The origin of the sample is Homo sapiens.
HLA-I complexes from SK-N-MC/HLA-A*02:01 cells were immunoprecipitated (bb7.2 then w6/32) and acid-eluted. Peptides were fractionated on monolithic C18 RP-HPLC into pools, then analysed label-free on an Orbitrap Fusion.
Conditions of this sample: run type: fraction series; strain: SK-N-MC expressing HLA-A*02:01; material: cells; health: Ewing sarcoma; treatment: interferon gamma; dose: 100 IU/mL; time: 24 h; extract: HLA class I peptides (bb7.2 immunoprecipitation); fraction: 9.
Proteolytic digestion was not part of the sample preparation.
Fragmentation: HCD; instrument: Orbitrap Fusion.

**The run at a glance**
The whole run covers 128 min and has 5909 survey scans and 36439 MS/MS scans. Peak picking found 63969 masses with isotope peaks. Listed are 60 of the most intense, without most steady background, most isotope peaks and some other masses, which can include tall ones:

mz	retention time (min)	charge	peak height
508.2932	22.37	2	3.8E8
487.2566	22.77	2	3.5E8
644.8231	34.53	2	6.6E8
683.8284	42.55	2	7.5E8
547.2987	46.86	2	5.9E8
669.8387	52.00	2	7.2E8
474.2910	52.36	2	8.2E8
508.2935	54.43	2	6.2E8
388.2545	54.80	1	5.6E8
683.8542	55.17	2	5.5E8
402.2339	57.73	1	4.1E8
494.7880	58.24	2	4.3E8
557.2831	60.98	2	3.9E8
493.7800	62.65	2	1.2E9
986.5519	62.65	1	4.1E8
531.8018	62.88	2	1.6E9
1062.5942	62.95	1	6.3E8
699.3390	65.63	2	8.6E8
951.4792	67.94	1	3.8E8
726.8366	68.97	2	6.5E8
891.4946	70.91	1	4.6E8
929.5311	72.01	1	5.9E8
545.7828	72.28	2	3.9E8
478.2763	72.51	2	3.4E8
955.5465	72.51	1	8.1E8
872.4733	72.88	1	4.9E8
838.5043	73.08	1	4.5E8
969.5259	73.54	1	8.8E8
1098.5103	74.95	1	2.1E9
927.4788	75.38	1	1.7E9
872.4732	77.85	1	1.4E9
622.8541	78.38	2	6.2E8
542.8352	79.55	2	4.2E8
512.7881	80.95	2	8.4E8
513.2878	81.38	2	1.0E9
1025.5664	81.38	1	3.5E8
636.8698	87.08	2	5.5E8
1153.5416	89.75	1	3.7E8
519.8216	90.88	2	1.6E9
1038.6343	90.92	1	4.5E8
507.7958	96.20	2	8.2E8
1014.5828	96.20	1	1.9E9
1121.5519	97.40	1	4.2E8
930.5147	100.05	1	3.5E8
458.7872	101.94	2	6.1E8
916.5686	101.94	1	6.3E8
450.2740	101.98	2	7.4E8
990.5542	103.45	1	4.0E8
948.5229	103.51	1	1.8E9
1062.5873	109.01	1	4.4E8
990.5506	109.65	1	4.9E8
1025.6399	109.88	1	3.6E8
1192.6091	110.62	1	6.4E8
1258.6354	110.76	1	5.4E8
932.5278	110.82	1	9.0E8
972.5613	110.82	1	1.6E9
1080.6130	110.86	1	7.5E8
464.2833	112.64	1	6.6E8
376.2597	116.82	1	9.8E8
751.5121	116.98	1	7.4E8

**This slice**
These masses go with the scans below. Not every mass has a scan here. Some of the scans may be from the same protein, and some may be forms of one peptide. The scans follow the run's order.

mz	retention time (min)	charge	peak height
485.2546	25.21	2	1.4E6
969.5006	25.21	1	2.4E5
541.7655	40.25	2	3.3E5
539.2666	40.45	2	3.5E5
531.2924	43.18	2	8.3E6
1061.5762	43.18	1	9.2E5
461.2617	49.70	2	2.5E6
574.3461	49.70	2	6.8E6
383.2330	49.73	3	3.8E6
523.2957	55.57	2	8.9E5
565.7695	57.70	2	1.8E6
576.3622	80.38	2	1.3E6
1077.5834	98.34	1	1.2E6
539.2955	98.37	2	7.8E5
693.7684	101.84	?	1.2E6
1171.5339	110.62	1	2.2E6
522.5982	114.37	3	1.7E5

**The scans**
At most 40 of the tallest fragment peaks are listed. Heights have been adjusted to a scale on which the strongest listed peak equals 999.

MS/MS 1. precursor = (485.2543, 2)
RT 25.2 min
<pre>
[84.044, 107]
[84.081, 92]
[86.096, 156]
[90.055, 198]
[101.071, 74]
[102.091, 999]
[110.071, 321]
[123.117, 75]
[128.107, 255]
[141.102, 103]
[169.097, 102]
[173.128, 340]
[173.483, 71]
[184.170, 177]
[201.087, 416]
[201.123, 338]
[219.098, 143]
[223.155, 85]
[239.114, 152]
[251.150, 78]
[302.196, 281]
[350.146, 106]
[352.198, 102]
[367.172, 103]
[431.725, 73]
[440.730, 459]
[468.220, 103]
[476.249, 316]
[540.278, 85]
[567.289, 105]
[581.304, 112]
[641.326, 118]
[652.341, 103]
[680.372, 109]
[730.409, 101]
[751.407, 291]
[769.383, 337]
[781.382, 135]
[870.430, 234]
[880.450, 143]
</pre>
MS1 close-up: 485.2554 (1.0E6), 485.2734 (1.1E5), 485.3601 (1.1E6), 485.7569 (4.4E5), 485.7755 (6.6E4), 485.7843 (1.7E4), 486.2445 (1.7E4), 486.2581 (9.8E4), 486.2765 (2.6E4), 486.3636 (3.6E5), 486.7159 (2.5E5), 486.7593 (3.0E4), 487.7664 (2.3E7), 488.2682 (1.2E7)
Peak identities:
90.055 y1 +A
219.098 y2 +E
540.278 y5 +HIA
641.326 y6 +T
769.383 y7 +Q
870.430 y8 +T
201.123 b2 +VT
567.289 b5 +QTH
680.372 b6 +I
751.407 b7 +A
880.450 b8 +E
440.730 b8²⁺
201.087 y2-H2O
431.725 b8-H2O²⁺
173.128 a2
476.249 precursor-H2O²⁺
223.155 int(HI-CO)
239.114 int(TH)
251.150 int(HI)
352.198 int(THI)
367.172 int(QTH)
468.220 int(TQTH)
84.044 Imm-E-H2O
86.096 Imm-L/I
101.071 Imm-Q
110.071 Imm-H
Possible identities:
1) VTQTHIAEA, 0.99
Protein: Transcription factor Dp-2 (TFDP2, Q14188)

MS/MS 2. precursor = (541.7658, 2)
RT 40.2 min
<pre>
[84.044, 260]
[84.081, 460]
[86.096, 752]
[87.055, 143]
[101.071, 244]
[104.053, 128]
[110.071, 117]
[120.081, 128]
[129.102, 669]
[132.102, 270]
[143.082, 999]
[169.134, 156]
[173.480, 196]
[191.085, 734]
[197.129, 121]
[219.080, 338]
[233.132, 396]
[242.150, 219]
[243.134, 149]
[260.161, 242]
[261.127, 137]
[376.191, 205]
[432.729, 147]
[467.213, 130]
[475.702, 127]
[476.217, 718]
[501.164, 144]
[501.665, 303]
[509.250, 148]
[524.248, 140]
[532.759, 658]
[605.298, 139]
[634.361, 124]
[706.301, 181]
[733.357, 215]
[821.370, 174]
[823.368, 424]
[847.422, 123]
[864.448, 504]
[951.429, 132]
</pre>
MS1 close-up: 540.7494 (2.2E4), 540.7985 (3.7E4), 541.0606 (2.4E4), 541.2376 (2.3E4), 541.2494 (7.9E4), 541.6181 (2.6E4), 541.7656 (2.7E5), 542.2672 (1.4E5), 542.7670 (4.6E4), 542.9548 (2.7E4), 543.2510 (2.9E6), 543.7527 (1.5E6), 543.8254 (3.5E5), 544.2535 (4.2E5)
Peak identities:
132.102 y1 +L
260.161 y2 +Q
634.361 y5 +KM[Oxidation]V
864.448 y7 +TE
432.729 y7²⁺
219.080 b2 +SM
823.368 b7
951.429 b8 +Q
476.217 b8²⁺
242.150 y2-H2O
243.134 y2-NH3
847.422 y7-NH3
467.213 b8-H2O²⁺
191.085 a2
532.759 precursor-H2O²⁺
84.044 Imm-E-H2O
84.081 Imm-K-NH3
86.096 Imm-L/I
101.071 Imm-Q
104.053 Imm-M
Possible identities:
1) SMTEKM[Oxidation]VQL, 0.99
Protein: Golgin subfamily B member 1 (GOLGB1, Q14789)

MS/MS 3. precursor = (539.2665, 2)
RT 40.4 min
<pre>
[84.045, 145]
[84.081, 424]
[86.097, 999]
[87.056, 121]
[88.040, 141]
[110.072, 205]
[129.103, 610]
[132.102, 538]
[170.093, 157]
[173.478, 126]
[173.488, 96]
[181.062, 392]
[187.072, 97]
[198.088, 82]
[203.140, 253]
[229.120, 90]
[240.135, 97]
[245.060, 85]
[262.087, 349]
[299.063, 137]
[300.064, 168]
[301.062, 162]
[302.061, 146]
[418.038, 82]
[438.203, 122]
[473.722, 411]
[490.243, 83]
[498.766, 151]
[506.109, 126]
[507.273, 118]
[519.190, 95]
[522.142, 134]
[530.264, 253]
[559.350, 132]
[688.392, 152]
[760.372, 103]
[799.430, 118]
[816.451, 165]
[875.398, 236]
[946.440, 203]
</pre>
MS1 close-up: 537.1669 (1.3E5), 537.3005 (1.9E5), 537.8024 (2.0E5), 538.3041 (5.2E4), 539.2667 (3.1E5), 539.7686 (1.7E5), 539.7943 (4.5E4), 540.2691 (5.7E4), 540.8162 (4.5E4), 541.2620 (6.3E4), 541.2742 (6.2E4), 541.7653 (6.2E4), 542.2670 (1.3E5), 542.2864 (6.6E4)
Peak identities:
132.102 y1 +L
203.140 y2 +A
559.350 y5 +KLD
688.392 y6 +E
816.451 y7 +Q
262.087 b2 +NM[Oxidation]
519.190 b4 +QE
760.372 b6 +KL
875.398 b7 +D
438.203 b7²⁺
946.440 b8 +A
473.722 b8²⁺
799.430 y7-NH3
198.088 b2-CH4SO
245.060 b2-NH3
87.056 a1
507.273 precursor-CH4SO²⁺
530.264 precursor-H2O²⁺
187.072 int(DA)
229.120 int(LD)
84.045 Imm-E-H2O
84.081 Imm-K-NH3
86.097 Imm-L/I
88.040 Imm-D
Possible identities:
1) NM[Oxidation]QEKLDAL, 0.99
Protein: Golgin subfamily B member 1 (GOLGB1, Q14789)

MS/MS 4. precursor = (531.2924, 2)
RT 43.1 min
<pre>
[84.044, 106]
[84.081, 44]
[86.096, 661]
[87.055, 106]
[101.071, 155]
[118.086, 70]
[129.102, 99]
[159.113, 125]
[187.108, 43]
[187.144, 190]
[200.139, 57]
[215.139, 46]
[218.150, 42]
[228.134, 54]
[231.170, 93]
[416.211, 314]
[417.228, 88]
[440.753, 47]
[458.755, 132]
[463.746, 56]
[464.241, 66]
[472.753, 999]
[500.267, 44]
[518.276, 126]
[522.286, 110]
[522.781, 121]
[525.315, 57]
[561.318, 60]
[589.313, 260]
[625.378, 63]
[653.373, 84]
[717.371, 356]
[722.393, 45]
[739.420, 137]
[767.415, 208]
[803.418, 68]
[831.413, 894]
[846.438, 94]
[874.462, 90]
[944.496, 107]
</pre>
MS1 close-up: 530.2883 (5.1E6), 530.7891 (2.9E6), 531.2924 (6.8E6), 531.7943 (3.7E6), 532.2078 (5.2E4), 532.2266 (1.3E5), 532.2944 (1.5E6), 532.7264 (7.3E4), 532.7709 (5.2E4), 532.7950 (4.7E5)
Peak identities:
118.086 y1 +V
231.170 y2 +L
417.228 b3 +RLM[Oxidation]
518.276 b4 +T
589.313 b5 +A
717.371 b6 +Q
831.413 b7 +N
416.211 b7²⁺
944.496 b8 +L
472.753 b8²⁺
500.267 b4-H2O
525.315 b5-CH4SO
653.373 b6-CH4SO
767.415 b7-CH4SO
463.746 b8-H2O²⁺
464.241 b8-NH3²⁺
561.318 a5
803.418 a7
522.286 precursor-H2O²⁺
522.781 precursor-NH3²⁺
200.139 int(NL-CO)
228.134 int(NL)
84.044 Imm-Q-NH3
86.096 Imm-L/I
87.055 Imm-N
101.071 Imm-Q
Possible identities:
1) RLM[Oxidation]TAQNLV, 0.99
Protein: Histone-lysine N-methyltransferase, H3 lysine-36 specific (NSD1, Q96L73)

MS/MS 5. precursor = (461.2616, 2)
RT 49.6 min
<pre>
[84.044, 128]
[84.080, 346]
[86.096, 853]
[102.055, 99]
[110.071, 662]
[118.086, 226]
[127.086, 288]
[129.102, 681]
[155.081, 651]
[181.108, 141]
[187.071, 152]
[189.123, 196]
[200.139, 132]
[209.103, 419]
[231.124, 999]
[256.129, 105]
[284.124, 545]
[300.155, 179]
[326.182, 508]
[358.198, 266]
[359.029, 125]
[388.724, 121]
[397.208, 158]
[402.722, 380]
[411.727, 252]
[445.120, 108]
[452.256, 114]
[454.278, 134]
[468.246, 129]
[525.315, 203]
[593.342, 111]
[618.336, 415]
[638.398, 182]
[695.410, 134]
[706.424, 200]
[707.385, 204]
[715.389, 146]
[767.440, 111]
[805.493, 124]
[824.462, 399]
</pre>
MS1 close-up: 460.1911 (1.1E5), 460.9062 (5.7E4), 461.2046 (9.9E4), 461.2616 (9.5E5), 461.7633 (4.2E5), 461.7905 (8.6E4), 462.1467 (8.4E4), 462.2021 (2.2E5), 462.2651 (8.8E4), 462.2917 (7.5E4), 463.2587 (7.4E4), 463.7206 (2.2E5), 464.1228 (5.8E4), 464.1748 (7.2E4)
Peak identities:
118.086 y1 +V
189.123 y2 +A
326.182 y3 +H
454.278 y4 +K
525.315 y5 +A
638.398 y6 +L
767.440 y7 +E
824.462 y8 +G
155.081 b2 +PG
284.124 b3 +E
397.208 b4 +L
468.246 b5 +A
402.722 b8²⁺ +KHA
715.389 b7-H2O
358.198 b7-H2O²⁺
127.086 a2
256.129 a3
452.256 precursor-H2O²⁺
181.108 int(HA-CO)
187.071 int(GE)
200.139 int(AK)
209.103 int(HA)
300.155 int(GEL)
84.044 Imm-E-H2O
84.080 Imm-K-NH3
86.096 Imm-L/I
102.055 Imm-E
110.071 Imm-H
Possible identities:
1) PGELAKHAV, 0.99
Protein: Histone H2B type 1-D (H2BC5, P58876) (or a close relative)

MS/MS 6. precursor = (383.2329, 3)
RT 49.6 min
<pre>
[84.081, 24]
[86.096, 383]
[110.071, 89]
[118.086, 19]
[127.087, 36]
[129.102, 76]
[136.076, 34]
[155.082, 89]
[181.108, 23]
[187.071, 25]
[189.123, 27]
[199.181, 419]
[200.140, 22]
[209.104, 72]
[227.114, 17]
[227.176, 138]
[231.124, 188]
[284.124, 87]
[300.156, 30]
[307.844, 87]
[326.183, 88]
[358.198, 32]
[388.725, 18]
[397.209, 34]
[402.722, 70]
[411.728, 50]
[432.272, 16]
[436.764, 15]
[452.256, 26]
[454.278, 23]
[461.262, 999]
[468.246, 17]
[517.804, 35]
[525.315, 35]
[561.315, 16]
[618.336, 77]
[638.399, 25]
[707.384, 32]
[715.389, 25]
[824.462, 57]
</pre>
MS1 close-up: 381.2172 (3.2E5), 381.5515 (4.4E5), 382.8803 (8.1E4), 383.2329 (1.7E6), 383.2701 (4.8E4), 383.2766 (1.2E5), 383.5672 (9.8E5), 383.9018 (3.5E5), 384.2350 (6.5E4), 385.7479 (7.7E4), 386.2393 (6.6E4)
Relative to scan 5, the neutral mass is about 226.17 Da heavier. Recurring here: that scan's y1, y2, y3, y4, y5, y6 and y8.
Peak identities:
118.086 y1 +V
189.123 y2 +A
326.183 y3 +H
454.278 y4 +K
525.315 y5 +A
638.399 y6 +L
824.462 y8 +GE
461.262 y9²⁺ +P
307.844 y9³⁺
517.804 y10²⁺ +L
227.176 b2 +LL
452.256 y9-H2O²⁺
199.181 a2
127.087 int(PG-CO)
155.082 int(PG)
181.108 int(HA-CO)
187.071 int(GE)
200.140 int(AK)
209.104 int(HA)
284.124 int(PGE)
300.156 int(GEL)
397.209 int(LPGE)
468.246 int(PGELA)
84.081 Imm-K-NH3
86.096 Imm-L/I
110.071 Imm-H
Possible identities:
1) LLPGELAKHAV, 0.99
Protein: Histone H2B type 1-D (H2BC5, P58876) (or a close relative)

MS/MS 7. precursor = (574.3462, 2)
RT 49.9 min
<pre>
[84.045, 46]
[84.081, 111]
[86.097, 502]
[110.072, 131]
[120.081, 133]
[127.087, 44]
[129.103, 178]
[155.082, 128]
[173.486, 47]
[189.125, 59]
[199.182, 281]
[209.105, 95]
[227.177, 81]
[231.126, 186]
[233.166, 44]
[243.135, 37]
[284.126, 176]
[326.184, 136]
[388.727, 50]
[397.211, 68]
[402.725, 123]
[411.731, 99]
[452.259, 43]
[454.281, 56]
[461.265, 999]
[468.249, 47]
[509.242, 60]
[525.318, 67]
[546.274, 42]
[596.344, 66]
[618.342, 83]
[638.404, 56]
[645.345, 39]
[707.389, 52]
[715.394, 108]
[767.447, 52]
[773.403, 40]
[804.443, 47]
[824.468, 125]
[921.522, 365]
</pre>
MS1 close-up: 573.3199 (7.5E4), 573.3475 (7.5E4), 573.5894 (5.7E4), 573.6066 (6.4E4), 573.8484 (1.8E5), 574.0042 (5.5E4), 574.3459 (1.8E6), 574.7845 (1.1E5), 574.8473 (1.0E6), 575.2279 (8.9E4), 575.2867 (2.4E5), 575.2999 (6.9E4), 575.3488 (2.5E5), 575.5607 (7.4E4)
Same neutral mass as scan 6, in a different charge state and at about the same time. The peaks in common include scan 6's b2, y2, y3, y4, y5, y6, y8 and y9²⁺.
Peak identities:
189.125 y2 +AV
326.184 y3 +H
454.281 y4 +K
525.318 y5 +A
638.404 y6 +L
767.447 y7 +E
824.468 y8 +G
921.522 y9 +P
461.265 y9²⁺
227.177 b2 +LL
452.259 y9-H2O²⁺
199.182 a2
127.087 int(PG-CO)
155.082 int(PG)
209.105 int(HA)
243.135 int(EL)
284.126 int(PGE)
397.211 int(LPGE)
468.249 int(PGELA)
596.344 int(PGELAK)
84.045 Imm-E-H2O
84.081 Imm-K-NH3
86.097 Imm-L/I
110.072 Imm-H
Possible identities:
1) LLPGELAKHAV, 0.99
Protein: Histone H2B type 1-D (H2BC5, P58876) (or a close relative)

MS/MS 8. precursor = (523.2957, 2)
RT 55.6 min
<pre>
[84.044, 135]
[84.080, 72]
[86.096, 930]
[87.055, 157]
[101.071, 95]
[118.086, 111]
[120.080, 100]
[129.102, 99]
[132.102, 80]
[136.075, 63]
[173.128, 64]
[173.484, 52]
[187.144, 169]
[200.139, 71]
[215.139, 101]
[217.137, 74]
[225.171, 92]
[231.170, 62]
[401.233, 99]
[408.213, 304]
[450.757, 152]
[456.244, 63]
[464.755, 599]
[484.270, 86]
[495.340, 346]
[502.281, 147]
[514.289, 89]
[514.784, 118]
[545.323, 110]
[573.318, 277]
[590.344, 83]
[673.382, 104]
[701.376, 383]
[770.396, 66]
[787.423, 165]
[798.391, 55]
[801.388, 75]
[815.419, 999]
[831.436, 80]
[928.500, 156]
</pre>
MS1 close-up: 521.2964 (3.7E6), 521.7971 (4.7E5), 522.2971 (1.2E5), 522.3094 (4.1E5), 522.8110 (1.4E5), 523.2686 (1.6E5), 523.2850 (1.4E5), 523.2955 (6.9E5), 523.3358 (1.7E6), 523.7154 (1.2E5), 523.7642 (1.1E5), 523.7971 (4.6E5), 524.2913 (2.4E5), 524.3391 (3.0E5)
Compared with scan 4, this peptide measures about 15.99 Da lighter. The peaks in common include that scan's y1 and y2. Shifted by that mass: that scan's b3 to 401.233, b4 to 502.281, b5 to 573.318, b6 to 701.376, b7 to 815.419.
Peak identities:
118.086 y1 +V
231.170 y2 +L
401.233 b3 +RLM
502.281 b4 +T
573.318 b5 +A
701.376 b6 +Q
815.419 b7 +N
408.213 b7²⁺
928.500 b8 +L
464.755 b8²⁺
456.244 y4-NH3
484.270 b4-H2O
798.391 b7-NH3
545.323 a5
673.382 a6
787.423 a7
514.289 precursor-H2O²⁺
514.784 precursor-NH3²⁺
84.044 Imm-Q-NH3
86.096 Imm-L/I
87.055 Imm-N
101.071 Imm-Q
Possible identities:
1) RLMTAQNLV, 0.99
Protein: Histone-lysine N-methyltransferase, H3 lysine-36 specific (NSD1, Q96L73)

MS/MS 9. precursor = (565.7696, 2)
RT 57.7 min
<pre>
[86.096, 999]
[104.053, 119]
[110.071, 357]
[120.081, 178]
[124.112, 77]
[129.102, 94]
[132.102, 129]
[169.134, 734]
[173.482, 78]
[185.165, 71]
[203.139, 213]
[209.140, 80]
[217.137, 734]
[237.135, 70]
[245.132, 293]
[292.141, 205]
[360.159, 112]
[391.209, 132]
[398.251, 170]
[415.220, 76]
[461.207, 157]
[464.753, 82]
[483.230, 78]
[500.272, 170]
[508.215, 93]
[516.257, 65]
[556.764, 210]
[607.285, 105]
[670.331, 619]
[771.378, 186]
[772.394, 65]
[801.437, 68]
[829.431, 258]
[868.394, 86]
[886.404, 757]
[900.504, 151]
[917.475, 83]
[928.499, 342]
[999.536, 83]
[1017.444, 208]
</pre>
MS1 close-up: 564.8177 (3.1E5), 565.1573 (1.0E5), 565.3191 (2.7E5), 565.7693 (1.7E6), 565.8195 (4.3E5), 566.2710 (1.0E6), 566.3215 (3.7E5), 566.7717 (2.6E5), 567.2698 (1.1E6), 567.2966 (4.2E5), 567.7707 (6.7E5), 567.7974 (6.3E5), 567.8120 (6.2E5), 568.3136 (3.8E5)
Peak identities:
516.257 y4
670.331 y6 +PG
771.378 y7 +T
886.404 y8 +D
1017.444 y9 +M
245.132 b2 +IM
360.159 b3 +D
461.207 b4 +T
483.230 b9²⁺
868.394 y8-H2O
217.137 a2
556.764 precursor-H2O²⁺
209.140 int(HV-CO)
237.135 int(HV)
292.141 int(PGH)
391.209 int(PGHV)
86.096 Imm-L/I
104.053 Imm-M
110.071 Imm-H
120.081 Imm-F
Possible identities:
1) IMDTPGHVNF, 0.99
Protein: 116 kDa U5 small nuclear ribonucleoprotein component (EFTUD2, Q15029)

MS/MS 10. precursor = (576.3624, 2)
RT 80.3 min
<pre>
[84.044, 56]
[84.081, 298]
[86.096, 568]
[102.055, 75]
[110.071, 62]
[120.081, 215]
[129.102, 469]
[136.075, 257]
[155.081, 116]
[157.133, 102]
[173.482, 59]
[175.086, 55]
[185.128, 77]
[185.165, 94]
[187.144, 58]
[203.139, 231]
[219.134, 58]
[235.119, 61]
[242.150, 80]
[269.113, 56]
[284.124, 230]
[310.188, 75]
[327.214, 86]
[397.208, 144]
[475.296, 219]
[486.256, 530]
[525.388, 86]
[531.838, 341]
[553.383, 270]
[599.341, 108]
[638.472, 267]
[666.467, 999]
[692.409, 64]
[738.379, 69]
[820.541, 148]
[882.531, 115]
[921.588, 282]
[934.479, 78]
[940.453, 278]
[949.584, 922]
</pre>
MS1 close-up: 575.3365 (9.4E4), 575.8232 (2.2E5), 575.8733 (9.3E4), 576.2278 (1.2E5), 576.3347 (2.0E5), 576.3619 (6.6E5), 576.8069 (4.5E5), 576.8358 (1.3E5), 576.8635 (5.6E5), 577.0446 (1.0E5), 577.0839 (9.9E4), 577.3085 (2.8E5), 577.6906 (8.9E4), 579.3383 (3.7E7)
Peak identities:
203.139 y2 +LA
486.256 y5 +PGE
599.341 y6 +L
327.214 b3 +AVR
553.383 b5 +LL
666.467 b6 +L
820.541 b8 +PG
949.584 b9 +E
475.296 b9²⁺
531.838 b10²⁺ +L
185.128 y2-H2O
310.188 b3-NH3
525.388 a5
638.472 a6
921.588 a9
155.081 int(PG)
284.124 int(PGE)
397.208 int(LPGE)
84.044 Imm-E-H2O
86.096 Imm-L/I
102.055 Imm-E
Possible identities:
1) AVRLLLPGELA, 0.99
Protein: Histone H2B type 1-D (H2BC5, P58876) (or a close relative)

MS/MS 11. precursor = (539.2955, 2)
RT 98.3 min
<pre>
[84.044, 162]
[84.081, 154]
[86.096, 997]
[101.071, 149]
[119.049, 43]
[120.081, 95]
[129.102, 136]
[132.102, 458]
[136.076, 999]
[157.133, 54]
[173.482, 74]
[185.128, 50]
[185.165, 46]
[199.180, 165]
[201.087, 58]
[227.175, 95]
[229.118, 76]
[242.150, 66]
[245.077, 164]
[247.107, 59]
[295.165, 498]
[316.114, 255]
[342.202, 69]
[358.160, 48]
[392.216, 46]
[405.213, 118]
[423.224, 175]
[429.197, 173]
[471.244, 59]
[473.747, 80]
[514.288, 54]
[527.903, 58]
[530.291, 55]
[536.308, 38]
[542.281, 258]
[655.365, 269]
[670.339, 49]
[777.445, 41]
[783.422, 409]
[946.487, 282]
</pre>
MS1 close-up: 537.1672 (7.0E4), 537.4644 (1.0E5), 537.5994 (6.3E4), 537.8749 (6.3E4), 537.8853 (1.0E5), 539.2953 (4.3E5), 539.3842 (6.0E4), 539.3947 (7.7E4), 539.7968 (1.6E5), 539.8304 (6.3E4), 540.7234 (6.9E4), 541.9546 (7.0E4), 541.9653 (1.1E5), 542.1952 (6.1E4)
Peak identities:
132.102 y1 +L
295.165 y2 +Y
423.224 y3 +Q
536.308 y4 +I
227.175 b2 +LL
342.202 b3 +D
471.244 b4 +E
542.281 b5 +A
655.365 b6 +I
783.422 b7 +Q
946.487 b8 +Y
405.213 y3-H2O
199.180 a2
514.288 a5
530.291 precursor-H2O²⁺
157.133 int(AI-CO)
185.128 int(AI)
201.087 int(EA)
229.118 int(LD)
242.150 int(IQ)
245.077 int(DE)
316.114 int(DEA)
358.160 int(LDE)
429.197 int(LDEA)
84.044 Imm-E-H2O
86.096 Imm-L/I
101.071 Imm-Q
136.076 Imm-Y
Possible identities:
1) LLDEAIQYL, 0.99
Protein: Ubiquitin conjugation factor E4 A (UBE4A, Q14139)

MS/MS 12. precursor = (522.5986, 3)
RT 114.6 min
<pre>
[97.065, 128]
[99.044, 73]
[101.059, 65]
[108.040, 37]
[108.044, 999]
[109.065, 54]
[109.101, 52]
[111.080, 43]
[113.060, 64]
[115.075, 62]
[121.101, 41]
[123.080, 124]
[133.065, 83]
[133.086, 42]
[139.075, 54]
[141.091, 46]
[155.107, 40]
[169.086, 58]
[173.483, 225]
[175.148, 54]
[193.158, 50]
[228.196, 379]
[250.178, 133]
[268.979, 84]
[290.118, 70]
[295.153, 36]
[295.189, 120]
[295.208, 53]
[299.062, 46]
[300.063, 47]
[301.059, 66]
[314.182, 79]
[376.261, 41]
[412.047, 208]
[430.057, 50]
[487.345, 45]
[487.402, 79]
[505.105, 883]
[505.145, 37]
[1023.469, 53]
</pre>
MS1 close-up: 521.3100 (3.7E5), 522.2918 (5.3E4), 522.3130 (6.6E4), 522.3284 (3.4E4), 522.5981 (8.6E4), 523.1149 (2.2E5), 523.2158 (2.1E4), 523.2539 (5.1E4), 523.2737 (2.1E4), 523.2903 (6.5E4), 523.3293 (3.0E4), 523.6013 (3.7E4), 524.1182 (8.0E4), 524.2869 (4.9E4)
Peak identities: nothing assigned
Possible identities: unidentified

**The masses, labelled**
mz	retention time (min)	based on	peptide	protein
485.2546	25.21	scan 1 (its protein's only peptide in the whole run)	VTQTHIAEA	TFDP2 (rests on one peptide)
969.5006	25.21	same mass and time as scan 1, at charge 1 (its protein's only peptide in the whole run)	VTQTHIAEA	TFDP2 (rests on one peptide)
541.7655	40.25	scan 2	SMTEKM[Oxidation]VQL	GOLGB1
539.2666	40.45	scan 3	NM[Oxidation]QEKLDAL	GOLGB1
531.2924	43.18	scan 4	RLM[Oxidation]TAQNLV	NSD1
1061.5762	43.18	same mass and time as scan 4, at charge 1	RLM[Oxidation]TAQNLV	NSD1
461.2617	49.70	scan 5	PGELAKHAV	H2BC5 (or a close relative)
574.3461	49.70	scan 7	LLPGELAKHAV	H2BC5 (or a close relative)
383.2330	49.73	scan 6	LLPGELAKHAV	H2BC5 (or a close relative)
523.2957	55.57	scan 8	RLMTAQNLV	NSD1
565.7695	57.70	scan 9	IMDTPGHVNF	EFTUD2
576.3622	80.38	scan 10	AVRLLLPGELA	H2BC5 (or a close relative)
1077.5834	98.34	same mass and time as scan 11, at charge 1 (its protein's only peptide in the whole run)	LLDEAIQYL	UBE4A (rests on one peptide)
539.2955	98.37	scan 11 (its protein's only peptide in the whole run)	LLDEAIQYL	UBE4A (rests on one peptide)
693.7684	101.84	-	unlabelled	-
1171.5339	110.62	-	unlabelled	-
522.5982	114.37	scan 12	unlabelled	-

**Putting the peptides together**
- Scans 2 and 3: 2 peptides of Golgin subfamily B member 1 (GOLGB1, Q14789). These scans cover residues 909-917 and 2140-2148 of its 3259 residues.
- Scans 5, 6, 7 and 10: 3 peptides of Histone H2B type 1-D (H2BC5, P58876). These scans cover residues 98-112 of its 126 residues. Each could also come from a close relative.